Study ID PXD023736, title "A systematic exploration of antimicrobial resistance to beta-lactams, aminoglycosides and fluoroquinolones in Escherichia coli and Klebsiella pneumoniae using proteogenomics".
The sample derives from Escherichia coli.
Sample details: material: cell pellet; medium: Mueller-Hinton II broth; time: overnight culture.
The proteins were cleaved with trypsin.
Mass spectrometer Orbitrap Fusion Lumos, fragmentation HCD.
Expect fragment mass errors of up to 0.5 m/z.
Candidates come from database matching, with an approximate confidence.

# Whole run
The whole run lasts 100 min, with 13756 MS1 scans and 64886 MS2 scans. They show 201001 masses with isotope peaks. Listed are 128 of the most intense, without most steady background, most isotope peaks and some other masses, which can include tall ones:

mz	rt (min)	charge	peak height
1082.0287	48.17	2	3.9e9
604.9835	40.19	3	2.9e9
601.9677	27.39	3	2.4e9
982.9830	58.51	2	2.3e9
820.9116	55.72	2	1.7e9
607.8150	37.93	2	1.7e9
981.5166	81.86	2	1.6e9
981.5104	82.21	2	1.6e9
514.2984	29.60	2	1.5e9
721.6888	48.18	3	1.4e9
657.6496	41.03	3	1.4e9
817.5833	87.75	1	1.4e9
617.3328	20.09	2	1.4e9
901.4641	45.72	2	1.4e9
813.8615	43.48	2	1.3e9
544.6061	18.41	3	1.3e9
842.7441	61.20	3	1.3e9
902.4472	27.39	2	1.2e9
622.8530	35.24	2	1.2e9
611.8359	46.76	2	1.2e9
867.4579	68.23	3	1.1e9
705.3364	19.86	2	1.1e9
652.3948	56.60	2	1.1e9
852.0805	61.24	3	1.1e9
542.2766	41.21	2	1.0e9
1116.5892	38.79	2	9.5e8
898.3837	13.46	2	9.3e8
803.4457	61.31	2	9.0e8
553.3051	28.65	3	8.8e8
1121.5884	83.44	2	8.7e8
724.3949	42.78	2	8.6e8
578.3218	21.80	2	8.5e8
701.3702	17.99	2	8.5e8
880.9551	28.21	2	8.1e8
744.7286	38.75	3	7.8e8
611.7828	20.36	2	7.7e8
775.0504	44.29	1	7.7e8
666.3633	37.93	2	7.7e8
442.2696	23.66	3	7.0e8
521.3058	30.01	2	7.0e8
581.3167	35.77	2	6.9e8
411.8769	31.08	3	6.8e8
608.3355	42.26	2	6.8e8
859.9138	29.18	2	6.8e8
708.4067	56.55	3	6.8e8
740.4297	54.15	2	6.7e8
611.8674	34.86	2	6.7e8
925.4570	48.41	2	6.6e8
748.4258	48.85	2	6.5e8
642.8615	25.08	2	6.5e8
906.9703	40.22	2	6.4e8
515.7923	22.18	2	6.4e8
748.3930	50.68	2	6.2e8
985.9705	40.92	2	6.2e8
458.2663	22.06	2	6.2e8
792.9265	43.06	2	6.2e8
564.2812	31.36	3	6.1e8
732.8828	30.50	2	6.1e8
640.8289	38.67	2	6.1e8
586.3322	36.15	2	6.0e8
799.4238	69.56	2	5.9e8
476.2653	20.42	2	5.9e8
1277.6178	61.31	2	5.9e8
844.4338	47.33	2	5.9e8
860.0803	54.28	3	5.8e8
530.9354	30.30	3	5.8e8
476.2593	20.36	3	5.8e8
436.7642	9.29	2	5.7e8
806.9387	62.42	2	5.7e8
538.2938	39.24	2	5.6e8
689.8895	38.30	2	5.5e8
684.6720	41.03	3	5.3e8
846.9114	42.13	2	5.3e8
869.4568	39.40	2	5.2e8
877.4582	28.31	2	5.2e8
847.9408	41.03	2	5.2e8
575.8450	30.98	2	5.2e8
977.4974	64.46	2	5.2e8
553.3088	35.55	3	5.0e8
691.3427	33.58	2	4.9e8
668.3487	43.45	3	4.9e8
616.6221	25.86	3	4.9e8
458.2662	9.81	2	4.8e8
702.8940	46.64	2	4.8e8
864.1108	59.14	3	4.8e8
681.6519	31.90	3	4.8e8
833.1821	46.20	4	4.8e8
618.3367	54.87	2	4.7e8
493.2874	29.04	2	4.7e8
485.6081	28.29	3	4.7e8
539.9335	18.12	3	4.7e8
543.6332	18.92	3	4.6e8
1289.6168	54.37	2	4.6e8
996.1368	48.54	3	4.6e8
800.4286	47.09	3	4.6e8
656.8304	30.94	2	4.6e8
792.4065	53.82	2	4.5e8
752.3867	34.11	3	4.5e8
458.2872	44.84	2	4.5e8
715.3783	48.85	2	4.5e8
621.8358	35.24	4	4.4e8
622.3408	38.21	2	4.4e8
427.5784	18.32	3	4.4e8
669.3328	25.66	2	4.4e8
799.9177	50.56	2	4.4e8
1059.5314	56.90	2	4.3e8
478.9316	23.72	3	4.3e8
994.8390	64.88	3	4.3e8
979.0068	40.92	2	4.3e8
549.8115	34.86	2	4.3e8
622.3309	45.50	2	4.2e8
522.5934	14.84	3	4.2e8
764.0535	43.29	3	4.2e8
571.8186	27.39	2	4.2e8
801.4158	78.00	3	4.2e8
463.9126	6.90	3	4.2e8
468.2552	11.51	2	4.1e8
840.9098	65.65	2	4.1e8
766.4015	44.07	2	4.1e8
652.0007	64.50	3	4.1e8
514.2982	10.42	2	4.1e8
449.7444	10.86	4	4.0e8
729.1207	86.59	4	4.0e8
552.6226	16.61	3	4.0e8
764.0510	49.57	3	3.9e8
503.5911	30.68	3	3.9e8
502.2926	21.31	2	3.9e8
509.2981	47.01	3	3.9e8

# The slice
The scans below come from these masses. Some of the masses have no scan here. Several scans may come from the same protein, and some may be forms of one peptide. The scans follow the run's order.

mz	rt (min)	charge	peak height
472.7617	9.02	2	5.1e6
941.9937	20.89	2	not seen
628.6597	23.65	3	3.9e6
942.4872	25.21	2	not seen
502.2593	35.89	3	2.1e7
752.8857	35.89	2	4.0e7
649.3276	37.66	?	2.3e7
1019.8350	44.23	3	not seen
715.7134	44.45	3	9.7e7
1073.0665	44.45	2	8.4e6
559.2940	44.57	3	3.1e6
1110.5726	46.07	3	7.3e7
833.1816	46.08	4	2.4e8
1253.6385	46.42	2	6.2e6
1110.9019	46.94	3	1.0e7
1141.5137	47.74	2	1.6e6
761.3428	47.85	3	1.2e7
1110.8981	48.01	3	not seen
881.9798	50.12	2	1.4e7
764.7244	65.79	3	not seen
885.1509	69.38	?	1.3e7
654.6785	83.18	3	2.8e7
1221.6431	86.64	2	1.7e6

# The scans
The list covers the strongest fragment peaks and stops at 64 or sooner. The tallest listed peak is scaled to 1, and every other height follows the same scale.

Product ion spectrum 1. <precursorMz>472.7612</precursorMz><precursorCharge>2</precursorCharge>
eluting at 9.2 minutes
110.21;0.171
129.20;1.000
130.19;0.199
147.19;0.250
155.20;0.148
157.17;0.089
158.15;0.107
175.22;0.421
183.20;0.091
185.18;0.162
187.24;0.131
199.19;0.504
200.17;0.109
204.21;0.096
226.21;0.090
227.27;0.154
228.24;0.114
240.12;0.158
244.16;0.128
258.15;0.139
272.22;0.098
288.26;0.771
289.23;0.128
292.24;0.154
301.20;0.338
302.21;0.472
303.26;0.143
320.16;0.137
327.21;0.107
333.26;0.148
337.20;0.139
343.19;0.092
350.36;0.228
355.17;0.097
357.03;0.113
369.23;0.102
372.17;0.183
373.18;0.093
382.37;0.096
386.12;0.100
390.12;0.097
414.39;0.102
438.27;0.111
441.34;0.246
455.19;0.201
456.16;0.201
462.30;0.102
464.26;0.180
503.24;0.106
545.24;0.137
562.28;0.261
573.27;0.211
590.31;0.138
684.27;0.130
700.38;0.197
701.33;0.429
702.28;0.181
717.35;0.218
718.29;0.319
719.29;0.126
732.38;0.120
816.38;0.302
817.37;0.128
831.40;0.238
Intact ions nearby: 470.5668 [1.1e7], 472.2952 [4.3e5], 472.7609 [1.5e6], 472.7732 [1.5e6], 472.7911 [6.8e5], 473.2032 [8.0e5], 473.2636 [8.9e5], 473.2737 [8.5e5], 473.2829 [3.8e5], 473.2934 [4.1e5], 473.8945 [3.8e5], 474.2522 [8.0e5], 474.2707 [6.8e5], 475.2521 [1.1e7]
Suggested sequence: KDQGIDLR 0.85
Peak labels: 175.22 is y1, 244.16 is b2, 288.26 is y2, 355.17 is b3-NH3, 372.17 is b3, 573.27 is y5, 701.33 is y6, 702.28 is y6 iso1, 816.38 is y7, 817.37 is y7 iso1

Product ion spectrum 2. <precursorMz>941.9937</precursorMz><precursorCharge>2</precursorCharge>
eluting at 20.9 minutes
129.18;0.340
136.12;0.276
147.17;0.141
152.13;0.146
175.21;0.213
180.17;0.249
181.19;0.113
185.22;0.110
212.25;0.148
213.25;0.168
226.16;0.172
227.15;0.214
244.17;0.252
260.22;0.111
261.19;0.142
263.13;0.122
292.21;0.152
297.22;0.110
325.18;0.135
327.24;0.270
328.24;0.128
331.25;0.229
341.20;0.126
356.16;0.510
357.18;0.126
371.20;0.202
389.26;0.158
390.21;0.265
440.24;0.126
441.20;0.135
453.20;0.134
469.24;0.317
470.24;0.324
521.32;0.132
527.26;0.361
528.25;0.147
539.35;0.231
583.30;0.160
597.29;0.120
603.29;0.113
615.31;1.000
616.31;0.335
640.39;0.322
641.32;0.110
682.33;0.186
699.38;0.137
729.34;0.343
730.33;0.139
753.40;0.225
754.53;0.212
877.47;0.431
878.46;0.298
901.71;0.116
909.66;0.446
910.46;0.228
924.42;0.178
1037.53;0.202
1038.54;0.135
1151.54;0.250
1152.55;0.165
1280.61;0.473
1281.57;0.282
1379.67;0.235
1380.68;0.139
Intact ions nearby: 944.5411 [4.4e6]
Suggested sequence: LM[Oxidation]DKVENGNIILHTNR 0.99
Peak labels: 175.21 is y1, 261.19 is b2, 390.21 is y3, 527.26 is y4, 528.25 is y4 iso1, 603.29 is b5, 640.39 is y5, 641.32 is y5 iso1, 753.40 is y6, 1037.53 is y9, 1038.54 is y9 iso1, 1151.54 is y10, 1152.55 is y10 iso1, 1280.61 is y11, 1281.57 is y11 iso1, 1379.67 is y12, 1380.68 is y12 iso1

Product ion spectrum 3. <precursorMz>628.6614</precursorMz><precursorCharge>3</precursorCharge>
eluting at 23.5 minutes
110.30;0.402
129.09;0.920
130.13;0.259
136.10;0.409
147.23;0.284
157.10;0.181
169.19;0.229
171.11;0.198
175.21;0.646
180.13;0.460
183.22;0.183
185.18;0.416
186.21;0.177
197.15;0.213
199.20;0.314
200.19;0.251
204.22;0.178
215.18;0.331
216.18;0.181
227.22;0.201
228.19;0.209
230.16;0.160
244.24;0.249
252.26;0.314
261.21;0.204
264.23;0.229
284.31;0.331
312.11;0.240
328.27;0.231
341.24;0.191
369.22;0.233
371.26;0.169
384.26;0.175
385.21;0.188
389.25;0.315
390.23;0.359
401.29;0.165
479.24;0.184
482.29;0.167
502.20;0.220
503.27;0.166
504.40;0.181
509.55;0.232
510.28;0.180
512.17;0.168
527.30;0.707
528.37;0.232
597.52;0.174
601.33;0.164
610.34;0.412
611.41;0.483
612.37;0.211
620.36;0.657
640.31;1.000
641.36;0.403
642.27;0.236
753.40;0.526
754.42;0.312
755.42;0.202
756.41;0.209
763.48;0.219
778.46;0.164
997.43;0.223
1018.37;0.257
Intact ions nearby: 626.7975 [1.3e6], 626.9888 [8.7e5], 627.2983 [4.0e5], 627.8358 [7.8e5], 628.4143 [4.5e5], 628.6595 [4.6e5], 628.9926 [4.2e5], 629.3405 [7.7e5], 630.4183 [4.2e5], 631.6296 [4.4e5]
Against scan 2, this peptide measures about 0.99 Da heavier. Shared peaks include that scan's b2, y1, y3, y4, y5 and y6.
Suggested sequence: LM[Oxidation]DKVEN[Deamidated]GNIILHTNR 0.75; else LM[Oxidation]DKVENGN[Deamidated]IILHTNR 0.15
The peaks do not settle the modification site.
Peak labels (best match): 157.10 is y1-H2O, 175.21 is y1, 261.21 is b2, 264.23 is y4^2, 385.21 is y10^3, 390.23 is y3, 527.30 is y4, 528.37 is y4 iso1, 640.31 is y5, 753.40 is y6, 754.42 is y6 iso1, 1018.37 is b9

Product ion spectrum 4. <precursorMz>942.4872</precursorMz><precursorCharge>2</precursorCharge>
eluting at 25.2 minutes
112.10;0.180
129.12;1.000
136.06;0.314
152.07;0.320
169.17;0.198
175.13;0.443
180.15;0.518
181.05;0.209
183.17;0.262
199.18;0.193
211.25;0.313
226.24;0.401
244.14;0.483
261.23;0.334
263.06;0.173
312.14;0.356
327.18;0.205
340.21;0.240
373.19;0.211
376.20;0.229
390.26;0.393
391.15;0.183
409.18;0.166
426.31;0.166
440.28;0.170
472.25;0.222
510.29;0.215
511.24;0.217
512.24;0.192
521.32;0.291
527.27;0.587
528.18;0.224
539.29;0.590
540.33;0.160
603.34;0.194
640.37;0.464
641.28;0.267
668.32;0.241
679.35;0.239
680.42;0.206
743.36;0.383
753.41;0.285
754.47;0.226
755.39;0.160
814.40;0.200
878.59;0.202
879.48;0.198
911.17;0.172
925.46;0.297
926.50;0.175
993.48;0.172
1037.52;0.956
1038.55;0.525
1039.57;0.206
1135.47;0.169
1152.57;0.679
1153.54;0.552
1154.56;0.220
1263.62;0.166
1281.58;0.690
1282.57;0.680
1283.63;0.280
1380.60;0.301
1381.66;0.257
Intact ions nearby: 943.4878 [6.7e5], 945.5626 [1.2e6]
Compared with scan 2, the neutral mass is about 0.99 Da heavier. Shared peaks include that scan's b2, b5, y1, y3, y4, y5, y6 and y9.
Suggested sequence: LM[Oxidation]DKVEN[Deamidated]GNIILHTNR 0.90
Peak labels: 175.13 is y1, 261.23 is b2, 373.19 is y3-NH3, 376.20 is b3, 390.26 is y3, 527.27 is y4, 528.18 is y4 iso1, 603.34 is b5, 640.37 is y5, 679.35 is b12^2, 753.41 is y6, 1037.52 is y9, 1038.55 is y9 iso1, 1152.57 is y10, 1153.54 is y10 iso1, 1263.62 is y11-H2O, 1281.58 is y11, 1282.57 is y11 iso1, 1380.60 is y12, 1381.66 is y12 iso1

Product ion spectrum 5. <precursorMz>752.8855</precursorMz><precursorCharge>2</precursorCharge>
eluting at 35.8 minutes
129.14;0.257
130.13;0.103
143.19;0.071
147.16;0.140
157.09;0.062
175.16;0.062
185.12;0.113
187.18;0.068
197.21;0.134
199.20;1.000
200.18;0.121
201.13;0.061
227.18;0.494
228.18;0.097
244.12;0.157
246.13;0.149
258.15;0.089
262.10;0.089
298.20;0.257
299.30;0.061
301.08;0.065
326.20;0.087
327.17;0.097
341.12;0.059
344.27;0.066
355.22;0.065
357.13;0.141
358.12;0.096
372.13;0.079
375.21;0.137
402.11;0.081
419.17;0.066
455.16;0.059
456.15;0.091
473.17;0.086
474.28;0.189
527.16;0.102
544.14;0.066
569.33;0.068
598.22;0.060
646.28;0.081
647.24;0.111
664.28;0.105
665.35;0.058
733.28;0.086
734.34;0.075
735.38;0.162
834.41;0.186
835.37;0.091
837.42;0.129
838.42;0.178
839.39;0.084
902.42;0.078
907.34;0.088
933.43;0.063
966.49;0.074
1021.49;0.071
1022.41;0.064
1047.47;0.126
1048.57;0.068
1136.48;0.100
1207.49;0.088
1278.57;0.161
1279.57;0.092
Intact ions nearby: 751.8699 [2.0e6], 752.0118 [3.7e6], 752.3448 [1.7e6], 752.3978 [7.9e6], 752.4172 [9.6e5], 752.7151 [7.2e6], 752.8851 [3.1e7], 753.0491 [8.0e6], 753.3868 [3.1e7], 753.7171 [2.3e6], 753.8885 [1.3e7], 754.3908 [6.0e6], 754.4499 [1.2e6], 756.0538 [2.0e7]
Suggested sequence: IIAADNGDAW[Trp->Kynurenin]VEVK 0.90
Peak labels: 129.14 is y1-H2O, 147.16 is y1, 199.20 is a2, 227.18 is b2, 246.13 is y2, 298.20 is b3, 341.12 is a4, 357.13 is y3-H2O, 375.21 is y3, 474.28 is y4, 598.22 is b6, 646.28 is y5-H2O, 647.24 is y5-NH3, 664.28 is y5, 665.35 is y5 iso1, 735.38 is y6, 907.34 is y8, 1021.49 is y9, 1136.48 is y10, 1207.49 is y11, 1278.57 is y12, 1279.57 is y12 iso1

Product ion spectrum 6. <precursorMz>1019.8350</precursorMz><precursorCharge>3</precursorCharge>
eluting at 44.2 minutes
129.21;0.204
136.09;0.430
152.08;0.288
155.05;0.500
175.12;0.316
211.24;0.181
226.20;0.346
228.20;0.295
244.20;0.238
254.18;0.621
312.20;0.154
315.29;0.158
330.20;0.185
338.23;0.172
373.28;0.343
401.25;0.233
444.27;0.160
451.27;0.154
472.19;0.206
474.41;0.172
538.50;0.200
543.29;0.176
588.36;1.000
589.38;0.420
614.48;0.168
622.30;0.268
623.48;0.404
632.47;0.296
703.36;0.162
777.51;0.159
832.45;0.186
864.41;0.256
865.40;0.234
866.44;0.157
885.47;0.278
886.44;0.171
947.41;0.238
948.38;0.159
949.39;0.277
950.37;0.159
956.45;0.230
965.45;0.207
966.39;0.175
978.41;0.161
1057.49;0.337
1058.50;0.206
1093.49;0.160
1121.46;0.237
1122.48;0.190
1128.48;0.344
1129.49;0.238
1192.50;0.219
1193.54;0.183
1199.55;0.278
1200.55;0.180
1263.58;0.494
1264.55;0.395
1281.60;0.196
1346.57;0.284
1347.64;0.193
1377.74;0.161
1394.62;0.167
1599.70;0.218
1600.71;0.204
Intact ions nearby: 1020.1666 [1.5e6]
Suggested sequence: VQSGIHGNATQTSIPGVFAAGDVM[Oxidation]DHIYR 0.99
Peak labels: 136.09 is immonium Y, 175.12 is y1, 226.20 is y3^2, 228.20 is b2, 315.29 is b3, 338.23 is y2, 451.27 is y3, 588.36 is y4, 589.38 is y4 iso1, 622.30 is b6, 632.47 is y11^2 or b13-H2O^2, 703.36 is y5, 832.45 is y15^2 or y6-H2O, 864.41 is b9, 947.41 is b10-H2O, 948.38 is b10-H2O iso1, 949.39 is y7, 950.37 is y7 iso1, 965.45 is b10, 1093.49 is b11, 1121.46 is y9, 1122.48 is y9 iso1, 1192.50 is y10, 1193.54 is y10 iso1, 1263.58 is y11, 1264.55 is y11 iso1, 1281.60 is b13, 1394.62 is b14

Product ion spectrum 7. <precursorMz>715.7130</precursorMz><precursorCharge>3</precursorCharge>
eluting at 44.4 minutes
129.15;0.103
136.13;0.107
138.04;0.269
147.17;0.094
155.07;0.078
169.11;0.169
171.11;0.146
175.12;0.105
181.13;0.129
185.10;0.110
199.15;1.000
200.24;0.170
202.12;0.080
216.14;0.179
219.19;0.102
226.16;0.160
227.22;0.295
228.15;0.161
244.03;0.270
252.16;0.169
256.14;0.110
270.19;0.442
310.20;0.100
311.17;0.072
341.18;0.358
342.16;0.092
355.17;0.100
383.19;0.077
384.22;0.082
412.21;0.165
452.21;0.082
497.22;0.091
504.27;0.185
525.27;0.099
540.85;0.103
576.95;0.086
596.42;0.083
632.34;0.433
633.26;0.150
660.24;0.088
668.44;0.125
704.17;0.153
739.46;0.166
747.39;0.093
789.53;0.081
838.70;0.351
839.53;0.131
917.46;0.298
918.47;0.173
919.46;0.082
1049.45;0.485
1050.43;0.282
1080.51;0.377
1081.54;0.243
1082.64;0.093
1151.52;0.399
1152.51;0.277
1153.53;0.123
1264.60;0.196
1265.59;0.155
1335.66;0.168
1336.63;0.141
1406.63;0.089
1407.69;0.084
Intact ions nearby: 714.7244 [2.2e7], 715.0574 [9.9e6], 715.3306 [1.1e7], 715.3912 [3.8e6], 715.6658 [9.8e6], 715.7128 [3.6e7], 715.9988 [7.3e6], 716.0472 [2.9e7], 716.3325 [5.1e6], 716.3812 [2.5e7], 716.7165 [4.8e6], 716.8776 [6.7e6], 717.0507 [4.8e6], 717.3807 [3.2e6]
Suggested sequence: IINEPTAAALAYGLDKGTGNR 0.99
Peak labels: 136.13 is immonium Y, 175.12 is y1, 199.15 is a2, 227.22 is b2, 341.18 is b3, 452.21 is b4-H2O, 504.27 is y5, 540.85 is y10^2, 632.34 is y6, 633.26 is y6 iso1, 668.44 is y13^2 or b6, 704.17 is y14^2, 739.46 is b7 or y15^2, 747.39 is y7, 838.70 is y17^2, 917.46 is y9, 918.47 is y9 iso1, 1080.51 is y10, 1081.54 is y10 iso1, 1151.52 is y11, 1152.51 is y11 iso1, 1264.60 is y12, 1265.59 is y12 iso1, 1335.66 is y13, 1336.63 is y13 iso1, 1406.63 is y14, 1407.69 is y14 iso1

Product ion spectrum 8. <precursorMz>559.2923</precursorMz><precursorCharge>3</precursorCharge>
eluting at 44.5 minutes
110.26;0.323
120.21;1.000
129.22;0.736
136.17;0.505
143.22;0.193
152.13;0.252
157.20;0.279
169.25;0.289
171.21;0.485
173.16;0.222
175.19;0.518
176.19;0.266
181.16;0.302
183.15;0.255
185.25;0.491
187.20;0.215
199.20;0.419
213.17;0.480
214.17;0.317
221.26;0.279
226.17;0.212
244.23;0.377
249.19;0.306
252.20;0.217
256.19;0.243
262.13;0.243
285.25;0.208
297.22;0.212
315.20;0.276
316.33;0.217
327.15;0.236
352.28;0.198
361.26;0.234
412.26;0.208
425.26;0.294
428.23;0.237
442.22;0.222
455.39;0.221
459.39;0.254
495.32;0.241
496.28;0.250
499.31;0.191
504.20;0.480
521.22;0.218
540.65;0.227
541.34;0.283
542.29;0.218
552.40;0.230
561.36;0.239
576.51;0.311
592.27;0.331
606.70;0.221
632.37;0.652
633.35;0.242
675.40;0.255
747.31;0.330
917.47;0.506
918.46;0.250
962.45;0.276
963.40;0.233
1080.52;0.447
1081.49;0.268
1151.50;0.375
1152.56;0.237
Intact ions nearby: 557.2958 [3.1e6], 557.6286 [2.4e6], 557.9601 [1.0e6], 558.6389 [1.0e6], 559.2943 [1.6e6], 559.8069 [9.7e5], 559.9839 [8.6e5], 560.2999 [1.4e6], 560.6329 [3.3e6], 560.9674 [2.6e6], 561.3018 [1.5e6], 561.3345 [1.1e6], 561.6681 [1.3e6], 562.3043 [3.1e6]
Compared with scan 7, this peptide measures about 469.26 Da lighter. Shared peaks include scan 7's y1, y5, y6, y7, y9, y10, y10^2 and y11.
Suggested sequence: PTAAALAYGLDKGTGNR 0.90
Peak labels: 136.17 is immonium Y, 171.21 is a2 or b4^2, 175.19 is y1, 199.20 is b2, 252.20 is b3-H2O, 412.26 is b5, 459.39 is y9^2, 504.20 is y5, 540.65 is y10^2, 576.51 is y11^2, 632.37 is y6, 633.35 is y6 iso1, 747.31 is y7, 917.47 is y9, 918.46 is y9 iso1, 1080.52 is y10, 1081.49 is y10 iso1, 1151.50 is y11, 1152.56 is y11 iso1

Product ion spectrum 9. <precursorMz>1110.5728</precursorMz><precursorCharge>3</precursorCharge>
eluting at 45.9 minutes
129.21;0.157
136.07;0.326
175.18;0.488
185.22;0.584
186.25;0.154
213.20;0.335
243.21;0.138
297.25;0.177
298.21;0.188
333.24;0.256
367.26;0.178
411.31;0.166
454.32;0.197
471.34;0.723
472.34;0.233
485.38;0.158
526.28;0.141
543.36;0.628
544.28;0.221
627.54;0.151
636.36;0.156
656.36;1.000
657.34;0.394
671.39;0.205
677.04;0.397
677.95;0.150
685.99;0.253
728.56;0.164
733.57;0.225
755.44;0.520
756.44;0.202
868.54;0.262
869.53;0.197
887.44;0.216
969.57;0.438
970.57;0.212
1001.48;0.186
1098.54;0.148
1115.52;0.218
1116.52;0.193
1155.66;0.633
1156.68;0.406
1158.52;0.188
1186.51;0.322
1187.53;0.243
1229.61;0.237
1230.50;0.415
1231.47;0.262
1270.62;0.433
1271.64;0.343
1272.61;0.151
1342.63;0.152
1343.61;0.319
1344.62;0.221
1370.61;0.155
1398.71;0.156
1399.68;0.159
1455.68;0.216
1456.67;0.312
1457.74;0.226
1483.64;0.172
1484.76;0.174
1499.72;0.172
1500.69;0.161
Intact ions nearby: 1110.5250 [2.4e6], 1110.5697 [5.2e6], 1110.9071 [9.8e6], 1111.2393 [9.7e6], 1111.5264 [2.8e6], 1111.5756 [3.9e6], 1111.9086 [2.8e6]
Suggested sequence: VLENAEGDRTTPSIIAYTQDGETLVGQPAKR 0.99
Peak labels: 136.07 is immonium Y, 175.18 is y1, 185.22 is a2, 213.20 is b2, 454.32 is y4-NH3, 471.34 is y4, 472.34 is y4 iso1, 485.38 is y9^2, 543.36 is b10^2, 656.36 is y6 or b6, 685.99 is b13^2, 755.44 is y7, 756.44 is y7 iso1, 868.54 is y8, 969.57 is y9, 970.57 is y9 iso1, 1098.54 is y10, 1155.66 is y11, 1156.68 is y11 iso1, 1186.51 is b11, 1187.53 is b11 iso1, 1270.62 is y12, 1271.64 is y12 iso1, 1342.63 is a13, 1370.61 is b13, 1398.71 is y13, 1399.68 is y13 iso1, 1483.64 is b14, 1484.76 is b14 iso1, 1499.72 is y14, 1500.69 is y14 iso1

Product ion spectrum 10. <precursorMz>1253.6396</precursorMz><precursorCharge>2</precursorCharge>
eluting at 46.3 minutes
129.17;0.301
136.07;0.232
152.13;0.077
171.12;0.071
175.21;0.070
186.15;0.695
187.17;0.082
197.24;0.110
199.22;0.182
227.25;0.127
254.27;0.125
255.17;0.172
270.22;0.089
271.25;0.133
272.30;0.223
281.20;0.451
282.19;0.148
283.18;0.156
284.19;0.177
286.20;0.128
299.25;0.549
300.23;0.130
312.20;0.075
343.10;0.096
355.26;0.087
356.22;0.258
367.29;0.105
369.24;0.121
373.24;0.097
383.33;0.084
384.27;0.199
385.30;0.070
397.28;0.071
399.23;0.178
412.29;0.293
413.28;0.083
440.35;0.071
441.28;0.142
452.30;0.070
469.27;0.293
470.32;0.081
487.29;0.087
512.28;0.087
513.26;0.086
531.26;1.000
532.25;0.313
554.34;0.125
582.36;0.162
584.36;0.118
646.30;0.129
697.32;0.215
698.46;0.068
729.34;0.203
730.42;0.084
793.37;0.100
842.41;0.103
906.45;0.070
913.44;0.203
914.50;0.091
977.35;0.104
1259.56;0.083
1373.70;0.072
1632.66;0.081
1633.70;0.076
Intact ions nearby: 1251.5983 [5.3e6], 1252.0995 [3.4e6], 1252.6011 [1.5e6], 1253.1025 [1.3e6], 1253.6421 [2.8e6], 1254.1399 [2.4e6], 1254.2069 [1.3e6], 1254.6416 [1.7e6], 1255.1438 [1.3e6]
Suggested sequence: GKIIGIDLGTTNSC[Carbamidomethyl]VAIM[Oxidation]DGTTPR 0.99
Peak labels: 175.21 is y1, 186.15 is b2, 255.17 is y2-NH3, 271.25 is a3, 272.30 is y2, 281.20 is b3-H2O, 299.25 is b3, 355.26 is y3-H2O, 356.22 is y3-NH3, 373.24 is y3, 384.27 is a4, 412.29 is b4, 413.28 is b4 iso1, 441.28 is a5, 452.30 is b5-NH3, 469.27 is b5, 470.32 is b5 iso1, 531.26 is y5, 532.25 is y5 iso1, 554.34 is a6, 582.36 is b6, 646.30 is y6, 697.32 is b7, 698.46 is b7 iso1, 793.37 is y7, 906.45 is y8, 977.35 is y9

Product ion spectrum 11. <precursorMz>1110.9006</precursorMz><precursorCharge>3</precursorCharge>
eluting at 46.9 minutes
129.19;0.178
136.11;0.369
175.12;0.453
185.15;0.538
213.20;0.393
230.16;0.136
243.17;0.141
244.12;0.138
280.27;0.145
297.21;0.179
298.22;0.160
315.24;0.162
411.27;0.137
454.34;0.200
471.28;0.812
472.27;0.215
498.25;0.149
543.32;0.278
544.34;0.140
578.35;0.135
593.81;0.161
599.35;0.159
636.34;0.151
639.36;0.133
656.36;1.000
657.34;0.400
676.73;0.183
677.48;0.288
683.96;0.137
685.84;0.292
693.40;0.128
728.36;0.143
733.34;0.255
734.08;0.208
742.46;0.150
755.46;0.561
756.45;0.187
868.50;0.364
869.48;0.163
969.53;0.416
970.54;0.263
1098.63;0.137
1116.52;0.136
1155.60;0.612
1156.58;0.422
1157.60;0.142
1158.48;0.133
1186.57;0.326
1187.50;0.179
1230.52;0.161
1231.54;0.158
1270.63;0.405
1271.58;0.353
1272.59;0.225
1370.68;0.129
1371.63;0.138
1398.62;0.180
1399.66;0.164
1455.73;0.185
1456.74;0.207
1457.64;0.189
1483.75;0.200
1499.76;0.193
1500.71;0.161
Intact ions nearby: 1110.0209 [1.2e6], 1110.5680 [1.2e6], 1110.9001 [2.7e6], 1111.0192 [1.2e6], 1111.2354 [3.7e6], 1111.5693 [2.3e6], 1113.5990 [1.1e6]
Suggested sequence: VLENAEGDRTTPSIIAYTQDGETLVGQPAKR as its M+1 isotope 0.80; else VLENAEGDRTTPSIIAYTQ[Deamidated]DGETLVGQPAKR 0.10
Peak labels (best match): 136.11 is immonium Y, 175.12 is y1, 185.15 is a2, 213.20 is b2, 454.34 is y4-NH3, 471.28 is y4, 472.27 is y4 iso1, 543.32 is b10^2, 578.35 is y11^2, 593.81 is b11^2, 599.35 is y5, 639.36 is y6-NH3 or b6-NH3, 656.36 is y6 or b6, 685.84 is b13^2, 742.46 is b14^2, 755.46 is y7, 756.45 is y7 iso1, 868.50 is y8, 869.48 is y8 iso1, 969.53 is y9, 970.54 is y9 iso1, 1098.63 is y10, 1116.52 is b21^2, 1155.60 is y11, 1156.58 is y11 iso1, 1186.57 is b11, 1187.50 is b11 iso1, 1270.63 is y12, 1271.58 is y12 iso1, 1370.68 is b13, 1371.63 is b13 iso1, 1398.62 is y13, 1399.66 is y13 iso1, 1455.73 is a14, 1483.75 is b14, 1499.76 is y14, 1500.71 is y14 iso1

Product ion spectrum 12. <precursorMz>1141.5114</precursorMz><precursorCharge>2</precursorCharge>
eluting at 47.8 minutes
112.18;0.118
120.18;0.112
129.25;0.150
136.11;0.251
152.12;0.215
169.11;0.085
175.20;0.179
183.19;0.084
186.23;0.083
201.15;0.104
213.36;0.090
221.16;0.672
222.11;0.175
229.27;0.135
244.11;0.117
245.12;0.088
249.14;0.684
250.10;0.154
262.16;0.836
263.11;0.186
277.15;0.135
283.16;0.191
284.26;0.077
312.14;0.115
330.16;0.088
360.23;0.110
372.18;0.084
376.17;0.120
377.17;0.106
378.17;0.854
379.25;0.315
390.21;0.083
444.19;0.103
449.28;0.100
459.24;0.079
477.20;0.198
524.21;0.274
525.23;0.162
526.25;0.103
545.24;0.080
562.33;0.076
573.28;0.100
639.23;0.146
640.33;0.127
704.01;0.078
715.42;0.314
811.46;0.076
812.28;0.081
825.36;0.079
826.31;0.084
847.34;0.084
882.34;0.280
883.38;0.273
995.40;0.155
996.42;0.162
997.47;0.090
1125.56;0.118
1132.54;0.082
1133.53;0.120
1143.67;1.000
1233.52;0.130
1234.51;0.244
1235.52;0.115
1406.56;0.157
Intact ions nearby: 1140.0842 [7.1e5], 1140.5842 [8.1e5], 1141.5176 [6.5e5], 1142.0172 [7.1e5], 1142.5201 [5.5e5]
Suggested sequence: TFEVLATN[Deamidated]GDTHLGGEDFDSR 0.80
Peak labels: 120.18 is immonium F, 175.20 is y1, 221.16 is a2, 244.11 is y2-H2O, 249.14 is b2, 262.16 is y2, 360.23 is b3-H2O or y3-NH3, 377.17 is y3, 378.17 is b3, 379.25 is b3 iso1, 449.28 is a4, 459.24 is b4-H2O, 477.20 is b4, 524.21 is y4, 562.33 is a5, 639.23 is y5, 811.46 is y15^2, 825.36 is y7, 882.34 is y8, 995.40 is y9, 1133.53 is b11-NH3, 1233.52 is y11

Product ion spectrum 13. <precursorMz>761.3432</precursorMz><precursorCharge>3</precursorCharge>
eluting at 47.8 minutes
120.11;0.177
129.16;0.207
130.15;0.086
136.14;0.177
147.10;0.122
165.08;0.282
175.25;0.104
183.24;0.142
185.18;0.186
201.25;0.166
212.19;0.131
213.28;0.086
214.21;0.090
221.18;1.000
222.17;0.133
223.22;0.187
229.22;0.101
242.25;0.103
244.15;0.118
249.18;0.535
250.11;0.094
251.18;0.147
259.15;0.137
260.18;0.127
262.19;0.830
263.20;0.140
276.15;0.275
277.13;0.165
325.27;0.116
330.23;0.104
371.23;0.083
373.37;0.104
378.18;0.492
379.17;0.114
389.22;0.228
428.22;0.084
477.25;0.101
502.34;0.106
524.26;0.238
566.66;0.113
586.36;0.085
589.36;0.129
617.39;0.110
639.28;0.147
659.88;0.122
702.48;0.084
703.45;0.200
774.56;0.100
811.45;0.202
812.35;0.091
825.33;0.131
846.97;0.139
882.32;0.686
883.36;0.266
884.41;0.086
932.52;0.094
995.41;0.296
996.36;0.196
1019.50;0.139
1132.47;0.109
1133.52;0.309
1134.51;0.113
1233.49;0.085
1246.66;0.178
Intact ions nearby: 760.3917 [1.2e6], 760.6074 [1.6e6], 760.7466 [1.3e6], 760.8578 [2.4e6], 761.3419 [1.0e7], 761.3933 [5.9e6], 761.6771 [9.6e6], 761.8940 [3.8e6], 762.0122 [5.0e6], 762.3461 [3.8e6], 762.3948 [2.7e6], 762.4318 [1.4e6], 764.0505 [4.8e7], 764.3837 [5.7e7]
Suggested sequence: TFEVLATN[Deamidated]GDTHLGGEDFDSR 0.90
Peak labels: 120.11 is immonium F, 175.25 is y1, 221.18 is a2, 244.15 is y2-H2O, 249.18 is b2, 262.19 is y2, 378.18 is b3, 379.17 is b3 iso1, 477.25 is b4, 524.26 is y4, 617.39 is y11^2, 639.28 is y5, 703.45 is y13^2, 811.45 is y15^2, 825.33 is y7, 846.97 is y16^2, 882.32 is y8, 883.36 is y8 iso1, 995.41 is y9, 996.36 is y9 iso1, 1132.47 is y10, 1233.49 is y11

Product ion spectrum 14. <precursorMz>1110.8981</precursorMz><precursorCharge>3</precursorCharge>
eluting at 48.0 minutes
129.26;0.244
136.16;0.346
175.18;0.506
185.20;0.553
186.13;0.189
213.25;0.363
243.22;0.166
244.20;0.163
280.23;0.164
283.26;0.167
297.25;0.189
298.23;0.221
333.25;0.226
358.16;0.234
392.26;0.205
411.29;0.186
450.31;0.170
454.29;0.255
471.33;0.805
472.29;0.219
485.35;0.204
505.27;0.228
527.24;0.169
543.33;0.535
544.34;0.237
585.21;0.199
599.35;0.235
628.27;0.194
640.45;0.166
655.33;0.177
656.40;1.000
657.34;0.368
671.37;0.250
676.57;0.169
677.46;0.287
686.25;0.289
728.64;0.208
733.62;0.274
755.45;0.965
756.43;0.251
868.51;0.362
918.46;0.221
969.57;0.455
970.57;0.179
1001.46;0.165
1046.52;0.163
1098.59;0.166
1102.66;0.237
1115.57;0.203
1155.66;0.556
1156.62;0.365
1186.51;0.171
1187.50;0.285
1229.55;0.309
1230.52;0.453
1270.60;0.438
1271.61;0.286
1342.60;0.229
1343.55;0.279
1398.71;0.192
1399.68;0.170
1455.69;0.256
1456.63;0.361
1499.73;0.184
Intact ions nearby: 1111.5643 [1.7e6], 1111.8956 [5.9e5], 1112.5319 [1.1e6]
Compared with scan 9, this peptide measures about 0.98 Da heavier. The peaks in common include that scan's y8, y9, y9^2, y10, y11, y12, y13 and y14.
Suggested sequence: VLEN[Deamidated]AEGDRTTPSIIAYTQDGETLVGQPAKR 0.60; else VLENAEGDR[Deamidated]TTPSIIAYTQDGETLVGQPAKR 0.10; else VLENAEGDRTTPSIIAYTQDGETLVGQPAKR as its M+1 isotope 0.10
Peak labels (best match): 136.16 is immonium Y, 175.18 is y1, 185.20 is a2, 213.25 is b2, 454.29 is y4-NH3, 471.33 is y4, 472.29 is y4 iso1, 485.35 is y9^2, 599.35 is y5, 656.40 is y6, 686.25 is b13^2 or a7, 755.45 is y7, 756.43 is y7 iso1, 868.51 is y8, 969.57 is y9, 970.57 is y9 iso1, 1098.59 is y10, 1155.66 is y11, 1156.62 is y11 iso1, 1187.50 is b11, 1270.60 is y12, 1271.61 is y12 iso1, 1398.71 is y13, 1399.68 is y13 iso1, 1499.73 is y14

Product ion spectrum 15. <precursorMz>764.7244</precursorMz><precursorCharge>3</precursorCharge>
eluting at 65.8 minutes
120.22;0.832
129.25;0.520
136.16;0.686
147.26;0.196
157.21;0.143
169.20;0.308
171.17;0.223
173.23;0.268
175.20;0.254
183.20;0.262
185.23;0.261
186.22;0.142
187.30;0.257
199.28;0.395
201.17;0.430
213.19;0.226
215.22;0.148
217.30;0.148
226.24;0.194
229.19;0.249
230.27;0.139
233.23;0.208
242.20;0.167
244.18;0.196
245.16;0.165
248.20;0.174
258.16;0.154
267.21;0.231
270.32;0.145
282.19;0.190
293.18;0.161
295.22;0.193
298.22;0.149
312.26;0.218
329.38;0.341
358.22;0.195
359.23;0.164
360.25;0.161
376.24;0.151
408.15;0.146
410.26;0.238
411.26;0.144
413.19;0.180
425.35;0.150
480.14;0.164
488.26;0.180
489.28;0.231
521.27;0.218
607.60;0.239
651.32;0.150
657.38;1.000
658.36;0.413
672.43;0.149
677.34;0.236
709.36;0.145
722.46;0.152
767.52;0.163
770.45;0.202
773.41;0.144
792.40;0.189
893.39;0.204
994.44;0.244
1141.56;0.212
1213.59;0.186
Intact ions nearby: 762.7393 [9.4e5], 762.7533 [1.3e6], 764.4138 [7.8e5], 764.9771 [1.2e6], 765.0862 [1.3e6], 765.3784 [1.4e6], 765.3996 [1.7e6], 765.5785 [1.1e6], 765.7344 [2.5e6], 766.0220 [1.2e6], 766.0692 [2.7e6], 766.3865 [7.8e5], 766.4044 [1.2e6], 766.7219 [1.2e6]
Suggested sequence: FPESWDSQSSKRVTPTLQAK 0.75
Peak labels: 120.22 is immonium F, 129.25 is y1-H2O, 147.26 is y1, 201.17 is y2-NH3, 329.38 is y6^2, 657.38 is y6, 722.46 is y13^2, 1141.56 is y10

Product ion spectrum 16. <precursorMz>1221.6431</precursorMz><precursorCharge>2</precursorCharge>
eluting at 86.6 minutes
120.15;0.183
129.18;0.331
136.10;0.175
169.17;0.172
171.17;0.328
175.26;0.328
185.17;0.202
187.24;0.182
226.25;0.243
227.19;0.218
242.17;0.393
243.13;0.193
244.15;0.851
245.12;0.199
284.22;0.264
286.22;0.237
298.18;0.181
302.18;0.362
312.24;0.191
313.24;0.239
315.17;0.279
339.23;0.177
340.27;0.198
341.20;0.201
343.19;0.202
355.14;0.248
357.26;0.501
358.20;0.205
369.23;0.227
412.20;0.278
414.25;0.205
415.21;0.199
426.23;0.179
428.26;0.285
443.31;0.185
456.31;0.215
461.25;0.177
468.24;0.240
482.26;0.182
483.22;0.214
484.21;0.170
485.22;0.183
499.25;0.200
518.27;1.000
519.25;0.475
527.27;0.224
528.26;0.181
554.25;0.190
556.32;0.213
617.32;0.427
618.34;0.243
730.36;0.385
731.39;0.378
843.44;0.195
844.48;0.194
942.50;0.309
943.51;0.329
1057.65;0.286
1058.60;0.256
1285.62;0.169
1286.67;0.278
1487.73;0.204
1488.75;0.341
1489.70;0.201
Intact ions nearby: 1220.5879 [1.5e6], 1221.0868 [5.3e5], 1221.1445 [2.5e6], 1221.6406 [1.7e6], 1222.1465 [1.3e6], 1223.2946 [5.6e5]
Suggested sequence: VALQDAGLSVSDIDDVILVGGQTR as its M+1 isotope 0.75
Peak labels: 171.17 is b2, 175.26 is y1, 284.22 is b3, 412.20 is b4, 443.31 is y4-H2O, 461.25 is y4, 499.25 is a5, 518.27 is y5, 527.27 is b5, 617.32 is y6, 730.36 is y7, 843.44 is y8, 942.50 is y9, 1057.65 is y10, 1285.62 is y12, 1487.73 is y14

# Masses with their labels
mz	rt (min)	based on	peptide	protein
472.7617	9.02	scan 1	KDQGIDLR	dnaK
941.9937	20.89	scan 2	LM[Oxidation]DKVENGNIILHTNR	trxB
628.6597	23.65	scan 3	LM[Oxidation]DKVEN[Deamidated]GNIILHTNR (site uncertain)	trxB
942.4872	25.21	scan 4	LM[Oxidation]DKVEN[Deamidated]GNIILHTNR	trxB
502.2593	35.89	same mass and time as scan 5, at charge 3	IIAADNGDAW[Trp->Kynurenin]VEVK	dnaK
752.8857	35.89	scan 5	IIAADNGDAW[Trp->Kynurenin]VEVK	dnaK
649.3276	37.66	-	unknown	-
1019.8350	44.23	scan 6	VQSGIHGNATQTSIPGVFAAGDVM[Oxidation]DHIYR	trxB
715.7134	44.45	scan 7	IINEPTAAALAYGLDKGTGNR	dnaK
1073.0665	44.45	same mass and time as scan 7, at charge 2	IINEPTAAALAYGLDKGTGNR	dnaK
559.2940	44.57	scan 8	PTAAALAYGLDKGTGNR	dnaK
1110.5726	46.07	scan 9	VLENAEGDRTTPSIIAYTQDGETLVGQPAKR	dnaK
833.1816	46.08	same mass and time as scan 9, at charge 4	VLENAEGDRTTPSIIAYTQDGETLVGQPAKR	dnaK
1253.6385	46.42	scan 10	GKIIGIDLGTTNSC[Carbamidomethyl]VAIM[Oxidation]DGTTPR	dnaK
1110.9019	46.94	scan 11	VLENAEGDRTTPSIIAYTQDGETLVGQPAKR as its M+1 isotope (modification uncertain)	dnaK
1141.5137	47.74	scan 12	TFEVLATN[Deamidated]GDTHLGGEDFDSR (uncertain)	dnaK, if the peptide is right
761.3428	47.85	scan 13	TFEVLATN[Deamidated]GDTHLGGEDFDSR	dnaK
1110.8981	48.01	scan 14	VLEN[Deamidated]AEGDRTTPSIIAYTQDGETLVGQPAKR (uncertain)	dnaK, if the peptide is right
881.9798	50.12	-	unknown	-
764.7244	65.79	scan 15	FPESWDSQSSKRVTPTLQAK (uncertain)	-
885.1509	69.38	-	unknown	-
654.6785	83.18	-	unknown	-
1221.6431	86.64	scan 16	VALQDAGLSVSDIDDVILVGGQTR as its M+1 isotope (uncertain)	dnaK, if the peptide is right

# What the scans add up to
- Scans 1, 5, 7, 8, 9, 10, 11 and 13: 7 peptides of Chaperone protein DnaK (dnaK, P0A6Z0). These scans cover residues 2-56, 93-106, 168-188, 215-235 and 246-253 of its 638 residues. Scans 12, 14 and 16 may belong here too.
- Scans 2, 3, 4 and 6: 2 peptides of Thioredoxin reductase (trxB, P0A9P5). These scans cover residues 191-206 and 266-294 of its 321 residues.